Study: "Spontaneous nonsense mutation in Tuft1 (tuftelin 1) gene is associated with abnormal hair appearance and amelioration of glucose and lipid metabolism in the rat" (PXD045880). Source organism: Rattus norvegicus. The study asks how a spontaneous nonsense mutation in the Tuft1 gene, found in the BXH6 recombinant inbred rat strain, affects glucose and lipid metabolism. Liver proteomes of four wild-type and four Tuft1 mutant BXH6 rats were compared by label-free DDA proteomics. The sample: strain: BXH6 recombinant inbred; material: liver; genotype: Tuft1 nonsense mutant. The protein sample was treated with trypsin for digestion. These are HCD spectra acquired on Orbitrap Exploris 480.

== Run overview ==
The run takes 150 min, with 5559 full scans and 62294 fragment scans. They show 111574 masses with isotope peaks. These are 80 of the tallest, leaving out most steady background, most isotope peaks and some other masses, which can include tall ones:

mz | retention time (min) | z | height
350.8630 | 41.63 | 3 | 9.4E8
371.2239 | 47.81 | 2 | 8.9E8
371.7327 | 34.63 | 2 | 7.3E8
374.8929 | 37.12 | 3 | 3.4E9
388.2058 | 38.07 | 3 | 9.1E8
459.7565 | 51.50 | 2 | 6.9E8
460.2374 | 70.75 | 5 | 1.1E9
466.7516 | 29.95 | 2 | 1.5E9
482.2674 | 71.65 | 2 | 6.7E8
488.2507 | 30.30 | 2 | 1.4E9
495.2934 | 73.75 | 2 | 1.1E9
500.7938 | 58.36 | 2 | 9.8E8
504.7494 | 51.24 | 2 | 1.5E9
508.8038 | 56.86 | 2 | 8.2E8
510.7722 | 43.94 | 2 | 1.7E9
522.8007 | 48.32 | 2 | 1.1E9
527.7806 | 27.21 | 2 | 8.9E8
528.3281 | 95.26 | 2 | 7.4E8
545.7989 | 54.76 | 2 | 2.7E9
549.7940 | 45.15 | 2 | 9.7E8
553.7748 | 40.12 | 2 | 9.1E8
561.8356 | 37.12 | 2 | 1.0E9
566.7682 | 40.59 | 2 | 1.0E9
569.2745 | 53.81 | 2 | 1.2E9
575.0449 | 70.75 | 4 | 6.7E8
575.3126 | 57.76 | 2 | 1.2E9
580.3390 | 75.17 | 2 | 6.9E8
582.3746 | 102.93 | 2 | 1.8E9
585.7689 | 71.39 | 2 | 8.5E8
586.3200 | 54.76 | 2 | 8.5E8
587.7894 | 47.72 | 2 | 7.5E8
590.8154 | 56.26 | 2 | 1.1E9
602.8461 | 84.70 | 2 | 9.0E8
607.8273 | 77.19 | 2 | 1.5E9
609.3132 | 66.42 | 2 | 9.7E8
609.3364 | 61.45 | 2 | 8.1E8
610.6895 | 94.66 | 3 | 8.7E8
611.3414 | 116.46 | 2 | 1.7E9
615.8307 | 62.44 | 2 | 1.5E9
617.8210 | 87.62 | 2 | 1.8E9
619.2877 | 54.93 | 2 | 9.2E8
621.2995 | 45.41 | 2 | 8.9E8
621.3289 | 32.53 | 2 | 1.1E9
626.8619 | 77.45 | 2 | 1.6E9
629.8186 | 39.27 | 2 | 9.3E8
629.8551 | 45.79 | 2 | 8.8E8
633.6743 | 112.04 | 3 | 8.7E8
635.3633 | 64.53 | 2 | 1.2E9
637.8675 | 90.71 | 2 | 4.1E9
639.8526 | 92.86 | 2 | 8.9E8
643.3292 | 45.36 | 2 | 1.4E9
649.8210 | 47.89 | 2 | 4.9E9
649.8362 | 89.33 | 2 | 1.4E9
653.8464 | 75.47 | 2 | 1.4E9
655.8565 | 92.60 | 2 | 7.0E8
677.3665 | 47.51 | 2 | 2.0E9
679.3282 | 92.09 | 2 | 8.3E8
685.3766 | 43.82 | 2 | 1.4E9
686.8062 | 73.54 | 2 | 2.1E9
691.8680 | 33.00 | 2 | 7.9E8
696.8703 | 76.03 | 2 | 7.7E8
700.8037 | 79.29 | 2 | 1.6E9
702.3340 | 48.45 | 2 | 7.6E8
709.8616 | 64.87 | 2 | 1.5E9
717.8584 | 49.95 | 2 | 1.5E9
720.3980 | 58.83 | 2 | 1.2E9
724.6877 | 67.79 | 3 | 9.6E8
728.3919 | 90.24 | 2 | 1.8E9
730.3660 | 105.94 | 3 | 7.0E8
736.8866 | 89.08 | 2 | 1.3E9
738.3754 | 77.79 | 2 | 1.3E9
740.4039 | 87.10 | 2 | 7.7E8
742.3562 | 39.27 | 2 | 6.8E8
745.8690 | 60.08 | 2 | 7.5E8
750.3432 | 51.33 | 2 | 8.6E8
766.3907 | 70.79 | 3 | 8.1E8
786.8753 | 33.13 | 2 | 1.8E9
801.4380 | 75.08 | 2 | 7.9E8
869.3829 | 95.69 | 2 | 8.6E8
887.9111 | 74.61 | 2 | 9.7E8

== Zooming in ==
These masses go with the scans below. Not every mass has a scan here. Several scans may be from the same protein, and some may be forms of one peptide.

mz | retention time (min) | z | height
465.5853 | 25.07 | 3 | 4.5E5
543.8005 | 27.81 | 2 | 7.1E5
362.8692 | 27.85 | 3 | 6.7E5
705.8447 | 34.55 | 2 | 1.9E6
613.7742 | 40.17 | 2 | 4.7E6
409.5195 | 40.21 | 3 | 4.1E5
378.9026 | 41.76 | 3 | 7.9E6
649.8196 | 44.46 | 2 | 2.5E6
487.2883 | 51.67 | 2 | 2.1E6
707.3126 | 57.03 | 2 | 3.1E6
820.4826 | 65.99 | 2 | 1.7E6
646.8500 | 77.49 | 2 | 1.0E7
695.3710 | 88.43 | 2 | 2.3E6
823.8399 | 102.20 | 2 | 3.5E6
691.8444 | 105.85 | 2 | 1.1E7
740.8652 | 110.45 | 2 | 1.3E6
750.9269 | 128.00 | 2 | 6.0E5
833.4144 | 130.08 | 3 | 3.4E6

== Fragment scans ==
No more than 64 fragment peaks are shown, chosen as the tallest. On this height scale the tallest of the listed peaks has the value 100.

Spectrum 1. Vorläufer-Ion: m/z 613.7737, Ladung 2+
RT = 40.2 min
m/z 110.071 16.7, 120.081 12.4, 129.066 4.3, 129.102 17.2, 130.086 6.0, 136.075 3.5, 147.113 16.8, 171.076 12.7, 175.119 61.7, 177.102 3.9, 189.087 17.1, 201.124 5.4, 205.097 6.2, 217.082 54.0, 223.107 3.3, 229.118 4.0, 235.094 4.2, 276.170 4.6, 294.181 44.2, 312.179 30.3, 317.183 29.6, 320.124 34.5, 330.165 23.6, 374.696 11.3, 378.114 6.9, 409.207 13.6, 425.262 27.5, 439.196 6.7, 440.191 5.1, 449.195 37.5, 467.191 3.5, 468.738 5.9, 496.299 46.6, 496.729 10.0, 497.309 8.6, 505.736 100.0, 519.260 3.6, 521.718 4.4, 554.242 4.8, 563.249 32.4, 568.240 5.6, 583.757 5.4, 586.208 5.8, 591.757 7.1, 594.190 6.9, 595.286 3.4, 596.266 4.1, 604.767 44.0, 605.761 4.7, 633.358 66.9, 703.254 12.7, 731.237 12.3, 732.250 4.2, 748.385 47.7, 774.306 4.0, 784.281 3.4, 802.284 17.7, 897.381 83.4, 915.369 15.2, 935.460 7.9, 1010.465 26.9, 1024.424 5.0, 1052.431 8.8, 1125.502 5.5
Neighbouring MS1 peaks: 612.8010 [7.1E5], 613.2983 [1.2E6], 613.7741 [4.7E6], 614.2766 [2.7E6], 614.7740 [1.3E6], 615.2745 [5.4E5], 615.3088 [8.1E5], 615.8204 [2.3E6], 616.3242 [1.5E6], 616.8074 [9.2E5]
Possible identities:
1. TDLC(+45.99)DHALHR, 99%
Source protein: Canopy 2 homolog (Zebrafish) (Cnpy2, A0A8I6APW9)
Identified fragments: 110.071 (H immonium); 175.119 (y1); 189.087 (a2); 201.124 (int. DL-CO); 217.082 (b2); 229.118 (int. DL); 312.179 (y2); 317.183 (y5++); 330.165 (b3); 374.696 (y6++); 378.114 (int. DLC(+45.99)); 425.262 (y3); 440.191 (y7-H2O++); 449.195 (y7++); 496.299 (y4); 496.729 (y8-H2O++); 505.736 (y8++); 554.242 (y9-H2O++); 563.249 (y9++); 594.190 (b5); 604.767 (parent-H2O++); 633.358 (y5); 748.385 (y6); 784.281 (b7-H2O); 802.284 (b7); 897.381 (y7); 915.369 (b8); 1010.465 (y8); 1052.431 (b9); 1125.502 (y9)

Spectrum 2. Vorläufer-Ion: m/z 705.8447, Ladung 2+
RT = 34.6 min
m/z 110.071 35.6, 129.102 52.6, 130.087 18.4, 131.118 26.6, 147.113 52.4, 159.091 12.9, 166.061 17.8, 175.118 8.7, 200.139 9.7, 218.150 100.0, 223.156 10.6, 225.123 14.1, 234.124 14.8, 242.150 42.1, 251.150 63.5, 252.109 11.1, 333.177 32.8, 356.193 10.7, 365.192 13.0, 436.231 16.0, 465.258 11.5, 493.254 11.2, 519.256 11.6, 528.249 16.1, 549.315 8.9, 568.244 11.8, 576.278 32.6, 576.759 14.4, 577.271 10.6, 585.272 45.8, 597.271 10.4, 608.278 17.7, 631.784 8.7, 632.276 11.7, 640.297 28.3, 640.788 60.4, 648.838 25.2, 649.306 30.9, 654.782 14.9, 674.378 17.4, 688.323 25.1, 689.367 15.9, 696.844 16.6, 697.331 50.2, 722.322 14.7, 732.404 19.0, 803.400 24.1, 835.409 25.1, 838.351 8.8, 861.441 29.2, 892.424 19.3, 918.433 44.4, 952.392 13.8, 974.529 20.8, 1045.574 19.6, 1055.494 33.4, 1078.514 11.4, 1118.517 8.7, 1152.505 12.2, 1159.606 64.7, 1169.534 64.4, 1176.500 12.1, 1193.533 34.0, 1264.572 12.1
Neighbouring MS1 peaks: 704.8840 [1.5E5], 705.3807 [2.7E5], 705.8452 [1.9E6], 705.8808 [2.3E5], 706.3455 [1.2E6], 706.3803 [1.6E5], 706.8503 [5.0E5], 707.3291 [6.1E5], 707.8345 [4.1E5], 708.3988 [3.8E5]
Possible identities:
1. IQNHDNLGWDAK, 99%
Source protein: Iron-sulfur clusters transporter ABCB7, mitochondrial (Abcb7, Q704E8)
Identified fragments: 110.071 (H immonium); 129.102 (y1-H2O); 130.087 (y1-NH3); 147.113 (y1); 159.091 (W immonium); 200.139 (y2-H2O); 218.150 (y2); 225.123 (b2-NH3); 242.150 (b2); 252.109 (int. NH); 333.177 (y3); 356.193 (b3); 465.258 (a4); 493.254 (b4); 519.256 (y4); 528.249 (y9++); 576.278 (y5); 576.759 (y10-NH3++); 585.272 (y10++); 597.271 (b10++); 608.278 (b5); 640.297 (y11-H2O++); 640.788 (y11-NH3++); 649.306 (y11++); 689.367 (y6); 697.331 (parent-NH3++); 722.322 (b6); 803.400 (y7); 835.409 (b7); 892.424 (b8); 918.433 (y8); 1055.494 (y9); 1078.514 (b9); 1152.505 (y10-NH3); 1169.534 (y10); 1176.500 (b10-NH3); 1193.533 (b10); 1264.572 (b11)
Further peaks fit a co-eluting peptide: LHNAIEGTAQLSR (2+, m/z 705.38): 175.118 (y1); 251.150 (b2); 365.192 (b3); 436.231 (b4); 549.315 (b5); 732.404 (y7); 861.441 (y8); 974.529 (y9); 1159.606 (y11)

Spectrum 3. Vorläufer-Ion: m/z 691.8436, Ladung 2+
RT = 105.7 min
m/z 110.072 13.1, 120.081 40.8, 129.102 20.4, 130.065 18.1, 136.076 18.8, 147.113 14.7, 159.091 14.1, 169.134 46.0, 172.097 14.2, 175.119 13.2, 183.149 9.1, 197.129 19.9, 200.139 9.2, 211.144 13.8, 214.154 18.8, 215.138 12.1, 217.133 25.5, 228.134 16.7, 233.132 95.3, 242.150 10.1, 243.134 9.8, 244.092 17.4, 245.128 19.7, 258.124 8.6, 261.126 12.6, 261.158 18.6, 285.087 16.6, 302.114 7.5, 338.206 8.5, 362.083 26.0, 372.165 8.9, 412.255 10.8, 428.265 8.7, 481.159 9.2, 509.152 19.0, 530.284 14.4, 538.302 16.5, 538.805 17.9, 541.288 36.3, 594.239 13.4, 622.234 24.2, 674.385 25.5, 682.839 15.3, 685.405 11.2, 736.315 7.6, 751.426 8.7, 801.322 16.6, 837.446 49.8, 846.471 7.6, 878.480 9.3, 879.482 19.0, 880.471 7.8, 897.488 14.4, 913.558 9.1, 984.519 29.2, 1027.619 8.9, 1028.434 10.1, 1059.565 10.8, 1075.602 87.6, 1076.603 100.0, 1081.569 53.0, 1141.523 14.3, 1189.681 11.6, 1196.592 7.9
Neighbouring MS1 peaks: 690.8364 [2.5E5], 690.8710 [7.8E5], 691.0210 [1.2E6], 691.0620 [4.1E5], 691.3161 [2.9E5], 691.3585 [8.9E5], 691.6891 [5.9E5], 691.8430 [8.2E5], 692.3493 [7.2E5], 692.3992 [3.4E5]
Possible identities:
1. WDPFYSEILGR, 90%
Identified fragments: 120.081 (F immonium); 136.076 (Y immonium); 159.091 (W immonium); 175.119 (y1); 302.114 (b2); 541.288 (y9++); 674.385 (y6); 682.839 (parent-H2O++); 837.446 (y7); 984.519 (y8); 1081.569 (y9); 1196.592 (y10)

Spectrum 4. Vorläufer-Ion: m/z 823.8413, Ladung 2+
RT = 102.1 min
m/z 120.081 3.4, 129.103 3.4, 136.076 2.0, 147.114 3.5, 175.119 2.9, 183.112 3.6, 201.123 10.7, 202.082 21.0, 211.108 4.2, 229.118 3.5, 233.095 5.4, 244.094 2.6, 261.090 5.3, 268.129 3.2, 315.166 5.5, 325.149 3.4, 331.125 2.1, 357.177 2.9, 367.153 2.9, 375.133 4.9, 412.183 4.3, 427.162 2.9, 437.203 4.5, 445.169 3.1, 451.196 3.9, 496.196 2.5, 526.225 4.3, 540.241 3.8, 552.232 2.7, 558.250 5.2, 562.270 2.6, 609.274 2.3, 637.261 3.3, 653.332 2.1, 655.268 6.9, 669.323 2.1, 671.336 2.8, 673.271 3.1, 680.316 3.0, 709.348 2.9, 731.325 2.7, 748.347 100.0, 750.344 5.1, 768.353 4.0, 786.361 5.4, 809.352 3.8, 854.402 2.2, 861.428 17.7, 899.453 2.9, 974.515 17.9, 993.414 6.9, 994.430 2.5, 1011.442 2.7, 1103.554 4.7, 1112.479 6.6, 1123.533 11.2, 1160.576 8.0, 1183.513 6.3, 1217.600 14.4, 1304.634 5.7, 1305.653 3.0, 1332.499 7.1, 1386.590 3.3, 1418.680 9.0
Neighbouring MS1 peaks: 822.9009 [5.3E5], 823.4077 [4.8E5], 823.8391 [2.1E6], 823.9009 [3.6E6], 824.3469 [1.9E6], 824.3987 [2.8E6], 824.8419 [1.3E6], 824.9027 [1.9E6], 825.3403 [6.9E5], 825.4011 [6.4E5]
Possible identities:
1. MENC(+45.99)PDELYDIMK, 90%
Source protein: Tyrosine-protein kinase Lyn (Lyn, Q07014)
Identified fragments: 129.103 (y1-H2O); 136.076 (Y immonium); 147.114 (y1); 233.095 (a2); 261.090 (b2); 375.133 (b3); 562.270 (y9++); 669.323 (y5); 1123.533 (y9)
Further peaks fit a co-eluting peptide: EVGGSGGELIPVDC(+45.99)LR (2+, m/z 823.90): 175.119 (y1); 229.118 (b2); 437.203 (y3); 748.347 (y6); 786.361 (b9); 861.428 (y7); 974.515 (y8); 1103.554 (y9); 1160.576 (y10); 1217.600 (y11); 1304.634 (y12); 1418.680 (y14)

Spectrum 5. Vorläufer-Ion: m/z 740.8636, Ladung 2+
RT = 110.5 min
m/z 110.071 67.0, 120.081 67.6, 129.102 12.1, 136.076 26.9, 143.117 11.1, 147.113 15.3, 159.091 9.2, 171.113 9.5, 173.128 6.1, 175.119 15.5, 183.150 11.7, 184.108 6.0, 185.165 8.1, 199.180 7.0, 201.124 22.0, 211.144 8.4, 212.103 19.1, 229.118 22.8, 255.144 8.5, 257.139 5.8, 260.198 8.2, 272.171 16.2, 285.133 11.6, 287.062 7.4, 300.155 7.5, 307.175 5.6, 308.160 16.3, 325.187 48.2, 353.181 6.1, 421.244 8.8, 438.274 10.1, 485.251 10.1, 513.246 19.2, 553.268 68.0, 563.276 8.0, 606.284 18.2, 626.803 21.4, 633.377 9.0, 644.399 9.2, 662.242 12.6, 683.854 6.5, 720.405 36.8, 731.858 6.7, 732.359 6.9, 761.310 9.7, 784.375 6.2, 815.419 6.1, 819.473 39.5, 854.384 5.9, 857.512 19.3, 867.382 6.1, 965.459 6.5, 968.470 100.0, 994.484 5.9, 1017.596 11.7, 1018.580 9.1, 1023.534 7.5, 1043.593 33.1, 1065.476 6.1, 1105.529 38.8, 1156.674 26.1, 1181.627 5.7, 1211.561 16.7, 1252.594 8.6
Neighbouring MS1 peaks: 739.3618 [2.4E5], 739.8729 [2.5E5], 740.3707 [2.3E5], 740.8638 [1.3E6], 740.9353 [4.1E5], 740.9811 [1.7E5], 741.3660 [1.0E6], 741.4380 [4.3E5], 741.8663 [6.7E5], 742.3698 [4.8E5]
Possible identities:
1. DLFHC(+45.99)VSFTIPR, 70%
2. DLFHC(+45.99)VSFTLPR, 25%
The sequence fits with Ile and with Leu.
Source protein: Alpha-1-inhibitor 3 (A1i3, P14046)
Identified fragments (best match): 110.071 (H immonium); 120.081 (F immonium); 175.119 (y1); 183.150 (int. IP-CO); 201.124 (a2); 211.144 (int. IP); 229.118 (b2); 255.144 (y2-NH3); 257.139 (int. FH-CO); 272.171 (y2); 285.133 (int. FH); 287.062 (int. HC(+45.99)); 485.251 (a4); 513.246 (b4); 553.268 (y9++); 626.803 (y10++); 633.377 (y5); 662.242 (b5); 720.405 (y6); 731.858 (parent-H2O++); 732.359 (parent-H2O++ iso1); 761.310 (b6); 819.473 (y7); 968.470 (y8); 1105.529 (y9); 1252.594 (y10)

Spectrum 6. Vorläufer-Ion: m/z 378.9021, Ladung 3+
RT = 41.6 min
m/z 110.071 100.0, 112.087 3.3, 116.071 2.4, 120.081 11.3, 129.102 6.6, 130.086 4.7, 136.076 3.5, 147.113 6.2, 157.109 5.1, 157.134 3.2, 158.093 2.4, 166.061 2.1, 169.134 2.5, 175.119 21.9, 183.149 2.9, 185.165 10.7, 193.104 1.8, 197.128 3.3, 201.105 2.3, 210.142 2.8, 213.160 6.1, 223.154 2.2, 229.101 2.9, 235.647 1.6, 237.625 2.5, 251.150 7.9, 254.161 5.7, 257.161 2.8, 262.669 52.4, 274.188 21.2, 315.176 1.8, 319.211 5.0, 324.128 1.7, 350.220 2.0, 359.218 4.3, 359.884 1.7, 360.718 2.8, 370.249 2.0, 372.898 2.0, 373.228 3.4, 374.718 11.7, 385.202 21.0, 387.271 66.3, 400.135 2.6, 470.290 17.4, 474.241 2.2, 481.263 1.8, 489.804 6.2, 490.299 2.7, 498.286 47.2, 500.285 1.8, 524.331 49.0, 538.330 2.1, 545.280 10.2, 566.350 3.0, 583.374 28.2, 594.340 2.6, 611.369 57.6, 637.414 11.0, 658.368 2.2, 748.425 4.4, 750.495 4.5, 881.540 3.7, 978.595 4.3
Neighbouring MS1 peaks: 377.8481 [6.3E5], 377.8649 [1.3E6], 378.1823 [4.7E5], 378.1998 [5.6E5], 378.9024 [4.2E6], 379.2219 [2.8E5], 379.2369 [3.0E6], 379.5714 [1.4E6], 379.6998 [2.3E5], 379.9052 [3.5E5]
Possible identities:
1. RPMLLHLVR, 99%
Source protein: Microsomal triglyceride transfer protein large subunit (Mttp, D4A1W8)
Identified fragments: 110.071 (H immonium); 112.087 (R-NH3 immonium); 157.109 (y1-H2O); 158.093 (y1-NH3); 175.119 (y1); 185.165 (int. LV-CO); 193.104 (b3++); 201.105 (int. PM-CO); 213.160 (int. LV); 223.154 (int. LH-CO); 229.101 (int. PM); 251.150 (int. LH); 254.161 (b2); 257.161 (y2-NH3); 262.669 (y4++); 274.188 (y2); 319.211 (y5++); 350.220 (int. HLV); 370.249 (y3-NH3); 372.898 (parent-H2O+++); 373.228 (parent-NH3+++); 374.718 (b6++); 385.202 (b3); 387.271 (y3); 470.290 (a4); 481.263 (b4-NH3); 489.804 (y8++); 498.286 (b4); 524.331 (y4); 583.374 (a5); 594.340 (b5-NH3); 611.369 (b5); 637.414 (y5); 748.425 (b6); 750.495 (y6); 881.540 (y7); 978.595 (y8)

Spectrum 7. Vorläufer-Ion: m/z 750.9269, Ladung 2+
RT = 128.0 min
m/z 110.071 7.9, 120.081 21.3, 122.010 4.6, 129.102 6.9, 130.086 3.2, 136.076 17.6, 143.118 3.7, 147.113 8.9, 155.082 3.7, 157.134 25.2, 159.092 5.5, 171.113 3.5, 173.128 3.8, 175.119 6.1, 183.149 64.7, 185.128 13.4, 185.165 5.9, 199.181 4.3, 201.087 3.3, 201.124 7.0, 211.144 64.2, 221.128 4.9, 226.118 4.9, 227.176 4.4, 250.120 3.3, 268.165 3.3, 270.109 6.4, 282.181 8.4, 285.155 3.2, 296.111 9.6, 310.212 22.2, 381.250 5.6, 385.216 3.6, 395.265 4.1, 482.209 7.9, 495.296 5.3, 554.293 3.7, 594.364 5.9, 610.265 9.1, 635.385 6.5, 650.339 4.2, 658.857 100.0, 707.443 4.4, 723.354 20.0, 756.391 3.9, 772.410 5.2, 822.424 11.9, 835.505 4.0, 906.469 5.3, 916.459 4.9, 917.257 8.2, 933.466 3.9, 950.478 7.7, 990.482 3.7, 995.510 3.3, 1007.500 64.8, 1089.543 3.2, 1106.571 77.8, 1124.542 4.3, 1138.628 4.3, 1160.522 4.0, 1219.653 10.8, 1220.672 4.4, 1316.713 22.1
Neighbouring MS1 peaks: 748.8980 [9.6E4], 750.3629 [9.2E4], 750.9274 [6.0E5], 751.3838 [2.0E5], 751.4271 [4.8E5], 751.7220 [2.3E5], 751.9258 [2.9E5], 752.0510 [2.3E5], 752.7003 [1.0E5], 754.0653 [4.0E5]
Possible identities:
1. AIPIVGQVLQSVC(+45.99)K, 90%
Source protein: Microsomal triglyceride transfer protein large subunit (Mttp, D4A1W8)
Identified fragments: 129.102 (y1-H2O); 130.086 (y1-NH3); 147.113 (y1); 157.134 (a2); 183.149 (int. IP-CO); 185.128 (b2); 211.144 (int. IP); 282.181 (b3); 285.155 (int. VGQ); 296.111 (y2); 310.212 (int. PIV); 395.265 (b4); 482.209 (y4); 495.296 (int. PIVGQ); 594.364 (int. PIVGQV); 610.265 (y5); 650.339 (y12-NH3++); 658.857 (y12++); 723.354 (y6); 822.424 (y7); 950.478 (y8); 990.482 (y9-NH3); 1007.500 (y9); 1089.543 (y10-NH3); 1106.571 (y10); 1219.653 (y11); 1316.713 (y12)

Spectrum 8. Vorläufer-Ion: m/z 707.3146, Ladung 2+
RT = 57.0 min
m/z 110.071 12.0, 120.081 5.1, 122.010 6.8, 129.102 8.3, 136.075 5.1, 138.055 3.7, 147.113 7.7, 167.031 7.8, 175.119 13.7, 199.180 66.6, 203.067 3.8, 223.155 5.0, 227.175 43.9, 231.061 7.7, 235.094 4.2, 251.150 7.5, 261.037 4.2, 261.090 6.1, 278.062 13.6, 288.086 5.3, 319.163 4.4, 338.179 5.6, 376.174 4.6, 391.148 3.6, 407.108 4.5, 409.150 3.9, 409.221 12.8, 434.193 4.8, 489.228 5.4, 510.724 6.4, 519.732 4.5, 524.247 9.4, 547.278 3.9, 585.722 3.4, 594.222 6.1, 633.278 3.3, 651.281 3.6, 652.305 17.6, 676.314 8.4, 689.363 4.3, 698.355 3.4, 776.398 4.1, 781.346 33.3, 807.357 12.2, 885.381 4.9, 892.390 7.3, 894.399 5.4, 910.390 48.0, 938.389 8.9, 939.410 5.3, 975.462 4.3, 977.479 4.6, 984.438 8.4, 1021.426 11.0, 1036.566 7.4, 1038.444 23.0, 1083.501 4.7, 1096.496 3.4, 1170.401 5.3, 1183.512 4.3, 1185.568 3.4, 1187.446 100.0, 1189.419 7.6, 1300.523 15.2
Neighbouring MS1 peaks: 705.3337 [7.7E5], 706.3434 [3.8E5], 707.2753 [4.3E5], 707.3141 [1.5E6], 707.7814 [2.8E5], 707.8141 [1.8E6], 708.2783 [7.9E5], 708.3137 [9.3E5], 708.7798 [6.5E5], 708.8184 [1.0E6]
Possible identities:
1. ILC(+45.99)QEEQDAYR, 99%
Source protein: Lys-63-specific deubiquitinase BRCC36 (Brcc3, B2RYM5)
Identified fragments: 136.075 (Y immonium); 175.119 (y1); 199.180 (a2); 227.175 (b2); 278.062 (int. C(+45.99)Q); 338.179 (y2); 376.174 (b3); 391.148 (int. LC(+45.99)Q); 407.108 (int. C(+45.99)QE); 409.221 (y3); 510.724 (y8-H2O++); 519.732 (y8++); 524.247 (y4); 585.722 (y9-NH3++); 594.222 (y9++); 633.278 (b5); 652.305 (y5); 781.346 (y6); 892.390 (y7-H2O); 910.390 (y7); 1021.426 (y8-NH3); 1038.444 (y8); 1170.401 (y9-NH3); 1187.446 (y9); 1300.523 (y10)

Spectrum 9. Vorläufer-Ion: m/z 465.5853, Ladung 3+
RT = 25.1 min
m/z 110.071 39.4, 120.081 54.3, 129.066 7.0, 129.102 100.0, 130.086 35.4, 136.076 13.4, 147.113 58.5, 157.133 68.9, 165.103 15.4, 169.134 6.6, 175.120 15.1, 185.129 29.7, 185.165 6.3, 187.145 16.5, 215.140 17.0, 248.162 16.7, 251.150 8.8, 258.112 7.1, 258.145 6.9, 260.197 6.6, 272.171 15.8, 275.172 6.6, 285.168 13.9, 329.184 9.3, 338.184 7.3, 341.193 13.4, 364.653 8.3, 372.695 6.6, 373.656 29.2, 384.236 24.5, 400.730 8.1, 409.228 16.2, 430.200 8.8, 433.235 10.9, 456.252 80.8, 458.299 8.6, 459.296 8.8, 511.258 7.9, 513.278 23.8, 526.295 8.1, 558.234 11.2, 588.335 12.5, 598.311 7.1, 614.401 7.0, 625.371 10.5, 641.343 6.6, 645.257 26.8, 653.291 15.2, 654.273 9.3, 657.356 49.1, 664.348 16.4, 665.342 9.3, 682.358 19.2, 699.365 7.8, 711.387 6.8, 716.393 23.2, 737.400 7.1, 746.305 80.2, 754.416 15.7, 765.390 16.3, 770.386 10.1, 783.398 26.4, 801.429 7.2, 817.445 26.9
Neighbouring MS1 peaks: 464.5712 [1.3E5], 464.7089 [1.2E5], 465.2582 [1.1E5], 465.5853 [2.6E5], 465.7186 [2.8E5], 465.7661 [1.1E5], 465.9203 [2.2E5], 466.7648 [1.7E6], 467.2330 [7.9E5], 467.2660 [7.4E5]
Possible identities:
1. RQVEQEVEHLK, 99%
Source protein: Optineurin (Optn, Q8R5M4)
Identified fragments: 110.071 (H immonium); 129.102 (y1-H2O); 130.086 (y1-NH3); 147.113 (y1); 260.197 (y2); 285.168 (b2); 384.236 (b3); 513.278 (b4); 526.295 (y4); 625.371 (y5); 641.343 (b5); 754.416 (y6); 770.386 (b6)

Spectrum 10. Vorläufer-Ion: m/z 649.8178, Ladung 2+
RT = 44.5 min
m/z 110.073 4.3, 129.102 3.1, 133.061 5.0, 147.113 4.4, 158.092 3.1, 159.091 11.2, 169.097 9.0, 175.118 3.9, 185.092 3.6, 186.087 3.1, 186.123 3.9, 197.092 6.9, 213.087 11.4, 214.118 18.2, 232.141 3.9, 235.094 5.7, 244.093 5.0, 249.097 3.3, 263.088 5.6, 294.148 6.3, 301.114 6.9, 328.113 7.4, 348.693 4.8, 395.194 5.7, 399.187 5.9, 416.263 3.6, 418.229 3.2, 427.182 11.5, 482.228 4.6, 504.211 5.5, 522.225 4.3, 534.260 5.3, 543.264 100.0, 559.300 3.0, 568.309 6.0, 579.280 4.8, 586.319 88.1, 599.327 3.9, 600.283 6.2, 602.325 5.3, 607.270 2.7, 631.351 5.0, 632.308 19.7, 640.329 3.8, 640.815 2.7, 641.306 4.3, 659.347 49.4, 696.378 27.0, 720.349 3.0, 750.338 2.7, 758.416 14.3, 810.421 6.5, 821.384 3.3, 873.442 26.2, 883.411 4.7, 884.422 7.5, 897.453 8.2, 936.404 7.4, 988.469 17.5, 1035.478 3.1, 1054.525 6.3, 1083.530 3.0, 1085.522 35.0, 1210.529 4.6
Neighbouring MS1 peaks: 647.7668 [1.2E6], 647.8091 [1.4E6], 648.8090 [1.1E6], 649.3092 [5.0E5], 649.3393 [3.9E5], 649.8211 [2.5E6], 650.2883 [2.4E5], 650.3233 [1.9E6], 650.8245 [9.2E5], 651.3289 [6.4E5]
Possible identities:
1. VNPDDVGGEALGR, 90%
Source protein: Hemoglobin subunit beta-1 (Hbb, P02091) (or a close relative)
Identified fragments: 158.092 (y1-NH3); 175.118 (y1); 185.092 (int. PD-CO); 186.123 (a2); 197.092 (b2-NH3); 213.087 (int. PD); 214.118 (b2); 232.141 (y2); 244.093 (int. GGE); 294.148 (b3-NH3); 328.113 (int. PDD); 416.263 (y4); 427.182 (int. PDDV); 534.260 (y11-H2O++); 543.264 (y11++); 600.283 (y12++); 602.325 (y6); 640.815 (parent-H2O++); 641.306 (parent-NH3++); 659.347 (y7); 758.416 (y8); 873.442 (y9); 936.404 (b10-H2O); 988.469 (y10); 1085.522 (y11)
Further peaks fit a co-eluting peptide: ITWSNPPAQGAR (2+, m/z 649.34): 599.327 (y6); 696.378 (y7); 810.421 (y8); 897.453 (y9); 1083.530 (y10)

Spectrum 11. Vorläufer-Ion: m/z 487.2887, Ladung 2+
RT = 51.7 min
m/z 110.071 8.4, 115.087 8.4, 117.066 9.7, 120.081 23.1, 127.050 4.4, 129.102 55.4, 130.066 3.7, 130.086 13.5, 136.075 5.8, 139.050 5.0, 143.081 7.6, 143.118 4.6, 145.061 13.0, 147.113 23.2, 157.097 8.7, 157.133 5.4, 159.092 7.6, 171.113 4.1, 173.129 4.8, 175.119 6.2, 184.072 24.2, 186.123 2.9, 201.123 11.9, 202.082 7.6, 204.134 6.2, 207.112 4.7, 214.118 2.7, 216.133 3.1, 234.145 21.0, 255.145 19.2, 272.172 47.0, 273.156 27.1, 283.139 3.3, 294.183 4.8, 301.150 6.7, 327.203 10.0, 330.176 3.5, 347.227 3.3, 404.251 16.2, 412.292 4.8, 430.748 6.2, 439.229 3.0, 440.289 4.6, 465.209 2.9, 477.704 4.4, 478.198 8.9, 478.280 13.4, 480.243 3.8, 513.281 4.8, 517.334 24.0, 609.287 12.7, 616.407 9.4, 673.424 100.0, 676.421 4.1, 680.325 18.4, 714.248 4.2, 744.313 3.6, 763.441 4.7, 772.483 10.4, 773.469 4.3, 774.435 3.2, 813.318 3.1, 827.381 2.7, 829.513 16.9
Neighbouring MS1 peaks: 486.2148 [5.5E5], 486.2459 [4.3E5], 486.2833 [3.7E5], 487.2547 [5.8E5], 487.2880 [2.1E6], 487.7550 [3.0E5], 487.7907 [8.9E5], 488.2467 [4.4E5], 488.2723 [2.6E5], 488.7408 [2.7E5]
Possible identities:
1. GSGVGVLGISK, 99%
Source protein: a variant or close relative of Acyl-coenzyme A thioesterase 1 (Acot1, O88267)
Identified fragments: 117.066 (a2); 127.050 (b2-H2O); 129.102 (y1-H2O); 130.086 (y1-NH3); 143.118 (int. LG-CO); 145.061 (b2); 147.113 (y1); 157.097 (int. GV); 171.113 (int. LG); 173.129 (int. IS-CO); 184.072 (b3-H2O); 201.123 (int. IS); 202.082 (b3); 214.118 (int. GVG); 216.133 (y2-H2O); 234.145 (y2); 273.156 (a4); 283.139 (b4-H2O); 301.150 (b4); 327.203 (int. GVLG); 347.227 (y3); 404.251 (y4); 439.229 (b6-H2O); 478.280 (parent-H2O++); 517.334 (y5); 616.407 (y6); 673.424 (y7); 829.513 (y9)

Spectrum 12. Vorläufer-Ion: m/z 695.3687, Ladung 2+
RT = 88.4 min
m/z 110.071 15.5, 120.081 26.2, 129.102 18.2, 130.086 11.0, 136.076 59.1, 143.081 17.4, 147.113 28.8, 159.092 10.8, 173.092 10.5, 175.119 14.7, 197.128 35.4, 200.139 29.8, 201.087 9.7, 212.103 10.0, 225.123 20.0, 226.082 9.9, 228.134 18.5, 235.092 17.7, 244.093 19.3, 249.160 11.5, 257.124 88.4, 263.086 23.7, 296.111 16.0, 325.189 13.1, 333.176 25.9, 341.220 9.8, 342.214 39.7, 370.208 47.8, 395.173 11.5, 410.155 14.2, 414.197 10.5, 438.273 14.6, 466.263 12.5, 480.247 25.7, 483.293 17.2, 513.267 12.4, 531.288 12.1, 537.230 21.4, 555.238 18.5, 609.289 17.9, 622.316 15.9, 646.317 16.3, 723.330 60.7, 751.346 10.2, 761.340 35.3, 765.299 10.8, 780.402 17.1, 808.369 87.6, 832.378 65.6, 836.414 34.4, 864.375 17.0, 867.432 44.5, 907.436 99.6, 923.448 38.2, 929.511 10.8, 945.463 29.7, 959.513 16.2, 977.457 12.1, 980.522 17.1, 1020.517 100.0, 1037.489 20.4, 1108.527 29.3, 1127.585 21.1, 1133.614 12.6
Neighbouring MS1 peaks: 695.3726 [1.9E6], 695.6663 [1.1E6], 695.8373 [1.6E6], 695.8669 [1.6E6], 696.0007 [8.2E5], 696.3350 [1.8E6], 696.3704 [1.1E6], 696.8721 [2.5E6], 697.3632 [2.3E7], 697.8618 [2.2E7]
Possible identities:
1. AANILVGENLVC(+45.99)K, 99%
Source protein: a variant or close relative of Tyrosine-protein kinase Lyn (Lyn, Q07014)
Identified fragments: 129.102 (y1-H2O); 130.086 (y1-NH3); 143.081 (b2); 147.113 (y1); 257.124 (b3); 296.111 (y2); 341.220 (int. NIL); 342.214 (a4); 370.208 (b4); 395.173 (y3); 414.197 (int. GENL); 466.263 (b5-NH3); 483.293 (b5); 751.346 (y6); 808.369 (y7); 907.436 (y8); 1020.517 (y9); 1133.614 (y10)

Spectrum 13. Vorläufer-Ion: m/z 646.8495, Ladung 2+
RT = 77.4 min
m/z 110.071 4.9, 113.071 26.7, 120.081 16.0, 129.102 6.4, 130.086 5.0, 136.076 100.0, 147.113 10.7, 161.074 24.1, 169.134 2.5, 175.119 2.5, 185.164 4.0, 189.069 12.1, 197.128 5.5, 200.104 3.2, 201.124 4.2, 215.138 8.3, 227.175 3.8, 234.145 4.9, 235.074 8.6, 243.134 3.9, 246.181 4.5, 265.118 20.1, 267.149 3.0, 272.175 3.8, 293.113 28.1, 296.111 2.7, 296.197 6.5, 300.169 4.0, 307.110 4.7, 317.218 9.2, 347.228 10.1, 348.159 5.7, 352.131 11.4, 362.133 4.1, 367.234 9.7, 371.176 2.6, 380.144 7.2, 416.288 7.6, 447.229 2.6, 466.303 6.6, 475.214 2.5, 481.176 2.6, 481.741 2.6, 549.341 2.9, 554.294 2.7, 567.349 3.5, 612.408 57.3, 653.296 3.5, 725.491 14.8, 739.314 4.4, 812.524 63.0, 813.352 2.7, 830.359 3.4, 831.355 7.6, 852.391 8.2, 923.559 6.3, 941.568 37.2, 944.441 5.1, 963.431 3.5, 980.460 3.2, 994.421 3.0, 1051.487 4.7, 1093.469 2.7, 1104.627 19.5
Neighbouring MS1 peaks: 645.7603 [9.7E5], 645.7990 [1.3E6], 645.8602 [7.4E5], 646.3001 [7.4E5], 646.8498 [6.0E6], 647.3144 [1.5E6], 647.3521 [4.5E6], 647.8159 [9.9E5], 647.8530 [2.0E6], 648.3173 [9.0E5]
Possible identities:
1. GMYESLPVVAVK, 99%
Source protein: Alpha-1-inhibitor 3 (A1i3, P14046)
Identified fragments: 129.102 (y1-H2O); 130.086 (y1-NH3); 136.076 (Y immonium); 147.113 (y1); 161.074 (a2); 169.134 (int. PV-CO); 189.069 (b2); 197.128 (int. PV); 201.124 (int. SL); 246.181 (y2); 265.118 (int. YE-CO); 293.113 (int. YE); 296.197 (int. PVV); 317.218 (y3); 352.131 (b3); 362.133 (int. YES-H2O); 367.234 (int. PVVA); 380.144 (int. YES); 416.288 (y4); 466.303 (int. PVVAV); 481.176 (b4); 612.408 (y6); 725.491 (y7); 812.524 (y8); 923.559 (y9-H2O); 941.568 (y9); 1104.627 (y10)

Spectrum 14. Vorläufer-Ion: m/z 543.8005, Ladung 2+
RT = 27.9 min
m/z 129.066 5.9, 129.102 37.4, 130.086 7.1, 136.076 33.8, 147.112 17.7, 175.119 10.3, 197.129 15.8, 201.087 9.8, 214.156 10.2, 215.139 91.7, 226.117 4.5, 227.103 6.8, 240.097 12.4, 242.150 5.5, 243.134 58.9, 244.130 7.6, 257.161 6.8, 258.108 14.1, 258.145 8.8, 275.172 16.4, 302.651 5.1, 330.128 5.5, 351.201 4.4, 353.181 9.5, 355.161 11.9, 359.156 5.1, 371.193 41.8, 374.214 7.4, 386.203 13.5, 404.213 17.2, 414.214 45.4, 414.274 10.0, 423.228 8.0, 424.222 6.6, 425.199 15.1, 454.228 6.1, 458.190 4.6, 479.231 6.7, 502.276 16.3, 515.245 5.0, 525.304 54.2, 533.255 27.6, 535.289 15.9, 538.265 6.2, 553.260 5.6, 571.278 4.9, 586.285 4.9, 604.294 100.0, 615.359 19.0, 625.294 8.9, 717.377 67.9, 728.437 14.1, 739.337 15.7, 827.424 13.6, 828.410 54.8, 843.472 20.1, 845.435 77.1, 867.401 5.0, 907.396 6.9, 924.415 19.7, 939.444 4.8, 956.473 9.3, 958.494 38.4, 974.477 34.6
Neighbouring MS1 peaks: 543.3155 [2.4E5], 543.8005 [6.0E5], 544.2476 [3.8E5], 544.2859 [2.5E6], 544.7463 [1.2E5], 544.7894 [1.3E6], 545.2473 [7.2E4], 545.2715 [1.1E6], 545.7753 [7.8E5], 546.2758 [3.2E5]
Possible identities:
1. KDDLLQQAR, 90%
Source protein: E3 ubiquitin-protein ligase AMFR (Amfr, A0A0G2K437)
Identified fragments: 175.119 (y1); 226.117 (b2-H2O); 227.103 (b2-NH3); 244.130 (b2); 359.156 (b3); 374.214 (y3); 454.228 (b4-H2O); 502.276 (y4); 535.289 (parent-NH3++); 615.359 (y5); 728.437 (y6); 843.472 (y7); 958.494 (y8)

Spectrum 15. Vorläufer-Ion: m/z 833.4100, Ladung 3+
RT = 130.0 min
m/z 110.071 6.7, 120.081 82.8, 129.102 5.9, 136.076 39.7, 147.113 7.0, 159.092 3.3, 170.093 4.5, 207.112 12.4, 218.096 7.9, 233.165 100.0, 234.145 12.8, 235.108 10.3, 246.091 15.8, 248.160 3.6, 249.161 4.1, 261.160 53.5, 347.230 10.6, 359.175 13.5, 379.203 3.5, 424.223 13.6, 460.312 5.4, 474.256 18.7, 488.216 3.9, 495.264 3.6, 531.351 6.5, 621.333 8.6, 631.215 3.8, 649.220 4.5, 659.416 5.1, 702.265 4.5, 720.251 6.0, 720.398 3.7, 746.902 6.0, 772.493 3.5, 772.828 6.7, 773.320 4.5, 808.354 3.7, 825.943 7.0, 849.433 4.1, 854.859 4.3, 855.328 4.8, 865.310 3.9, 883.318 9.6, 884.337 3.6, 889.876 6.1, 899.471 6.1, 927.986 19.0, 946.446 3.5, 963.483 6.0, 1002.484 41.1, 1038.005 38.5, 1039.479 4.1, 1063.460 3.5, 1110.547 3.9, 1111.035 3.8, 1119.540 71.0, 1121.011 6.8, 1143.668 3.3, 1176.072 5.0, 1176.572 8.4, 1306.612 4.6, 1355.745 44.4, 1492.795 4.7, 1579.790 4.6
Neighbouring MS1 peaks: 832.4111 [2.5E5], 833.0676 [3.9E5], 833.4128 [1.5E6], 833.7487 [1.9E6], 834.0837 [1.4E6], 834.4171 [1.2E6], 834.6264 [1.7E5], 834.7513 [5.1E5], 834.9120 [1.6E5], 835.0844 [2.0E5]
Possible identities:
1. FLYAC(+45.99)GFASHPDEELLQALLSK, 99%
Source protein: Microsomal triglyceride transfer protein large subunit (Mttp, D4A1W8)
Identified fragments: 110.071 (H immonium); 120.081 (F immonium); 129.102 (y1-H2O); 136.076 (Y immonium); 147.113 (y1); 207.112 (int. YA-CO); 233.165 (a2); 234.145 (y2); 235.108 (int. YA); 261.160 (b2); 347.230 (y3); 424.223 (b3); 460.312 (y4); 495.264 (b4); 531.351 (y5); 621.333 (y11-NH3++); 659.416 (y6); 746.902 (y13++); 772.493 (y7); 825.943 (y15++); 854.859 (b15-H2O++); 899.471 (y16++); 927.986 (y17++); 1002.484 (y18++); 1038.005 (y19++); 1110.547 (y20-H2O++); 1111.035 (y20-NH3++); 1119.540 (y20++); 1143.668 (y10); 1176.072 (y21++); 1176.572 (b21++); 1355.745 (y12); 1492.795 (y13)

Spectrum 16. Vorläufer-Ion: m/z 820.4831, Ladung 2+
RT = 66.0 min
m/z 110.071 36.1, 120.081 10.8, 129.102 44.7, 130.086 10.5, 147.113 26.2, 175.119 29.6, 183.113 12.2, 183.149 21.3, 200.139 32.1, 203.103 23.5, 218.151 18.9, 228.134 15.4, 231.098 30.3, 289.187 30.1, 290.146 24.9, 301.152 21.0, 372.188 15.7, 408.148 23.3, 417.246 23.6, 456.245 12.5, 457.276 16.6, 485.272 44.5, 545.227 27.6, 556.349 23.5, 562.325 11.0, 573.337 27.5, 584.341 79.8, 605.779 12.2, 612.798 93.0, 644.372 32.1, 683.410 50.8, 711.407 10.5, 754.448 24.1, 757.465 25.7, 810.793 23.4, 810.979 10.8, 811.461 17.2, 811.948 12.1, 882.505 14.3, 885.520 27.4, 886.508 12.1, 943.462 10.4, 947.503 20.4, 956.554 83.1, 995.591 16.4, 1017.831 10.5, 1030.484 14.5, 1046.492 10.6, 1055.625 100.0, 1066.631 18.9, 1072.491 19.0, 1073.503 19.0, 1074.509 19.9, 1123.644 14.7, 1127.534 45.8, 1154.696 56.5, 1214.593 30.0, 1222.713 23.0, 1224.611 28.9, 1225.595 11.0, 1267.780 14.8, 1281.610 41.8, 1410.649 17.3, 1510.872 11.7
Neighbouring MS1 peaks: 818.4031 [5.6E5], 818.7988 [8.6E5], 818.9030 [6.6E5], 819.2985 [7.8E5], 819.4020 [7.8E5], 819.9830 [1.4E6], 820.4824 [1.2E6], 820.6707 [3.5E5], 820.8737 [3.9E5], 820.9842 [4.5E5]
Possible identities:
1. KGDALVVAQLAGVQAAK picked at isotope +1, 90%
Source protein: Molybdenum cofactor biosynthesis protein 1 (Mocs1, A6JIC9)
Identified fragments: 129.102 (y1-H2O); 130.086 (y1-NH3); 147.113 (y1); 200.139 (y2-H2O); 218.151 (y2); 228.134 (int. VQ); 289.187 (y3); 301.152 (b3); 372.188 (b4); 417.246 (y4); 457.276 (a5); 485.272 (b5); 556.349 (a6); 562.325 (b12++); 573.337 (y6); 584.341 (b6); 644.372 (y7); 683.410 (b7); 711.407 (b15++); 754.448 (b8); 757.465 (y8); 810.979 (parent-H2O++); 811.461 (parent-NH3++); 882.505 (b9); 885.520 (y9); 956.554 (y10); 995.591 (b10); 1055.625 (y11); 1066.631 (b11); 1123.644 (b12); 1154.696 (y12); 1222.713 (b13); 1267.780 (y13); 1510.872 (y16)

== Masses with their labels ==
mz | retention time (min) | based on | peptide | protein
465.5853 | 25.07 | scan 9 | RQVEQEVEHLK | Optn
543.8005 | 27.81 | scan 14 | KDDLLQQAR | Amfr
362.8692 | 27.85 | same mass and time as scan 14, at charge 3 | KDDLLQQAR | Amfr
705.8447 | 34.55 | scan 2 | IQNHDNLGWDAK | Abcb7
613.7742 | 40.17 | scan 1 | TDLC(+45.99)DHALHR | Cnpy2
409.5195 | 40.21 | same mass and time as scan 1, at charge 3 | TDLC(+45.99)DHALHR | Cnpy2
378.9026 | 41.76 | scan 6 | RPMLLHLVR | Mttp
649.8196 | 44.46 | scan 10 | VNPDDVGGEALGR | Hbb (or a close relative)
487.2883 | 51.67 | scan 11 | GSGVGVLGISK | a variant or close relative of Acot1
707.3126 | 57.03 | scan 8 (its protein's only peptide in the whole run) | ILC(+45.99)QEEQDAYR | Brcc3 (rests on one peptide)
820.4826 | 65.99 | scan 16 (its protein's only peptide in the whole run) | KGDALVVAQLAGVQAAK picked at isotope +1 | Mocs1 (rests on one peptide)
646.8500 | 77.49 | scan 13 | GMYESLPVVAVK | A1i3
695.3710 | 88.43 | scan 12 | AANILVGENLVC(+45.99)K | a variant or close relative of Lyn
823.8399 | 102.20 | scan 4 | MENC(+45.99)PDELYDIMK | Lyn
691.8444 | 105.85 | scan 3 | WDPFYSEILGR | -
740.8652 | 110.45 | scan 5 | DLFHC(+45.99)VSFTIPR (I or L uncertain) | A1i3
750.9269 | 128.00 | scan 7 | AIPIVGQVLQSVC(+45.99)K | Mttp
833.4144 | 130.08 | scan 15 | FLYAC(+45.99)GFASHPDEELLQALLSK | Mttp

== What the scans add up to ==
- Scans 4 and 12: 2 peptides of Tyrosine-protein kinase Lyn (Lyn, Q07014) or of its close relatives.
- Scans 5 and 13: 2 peptides of Alpha-1-inhibitor 3 (A1i3, P14046). These scans cover residues 82-93 and 701-712 of its 1477 residues.
- Scans 6, 7 and 15: 3 peptides of Microsomal triglyceride transfer protein large subunit (Mttp, D4A1W8). These scans cover residues 121-129, 286-299 and 393-414 of its 896 residues.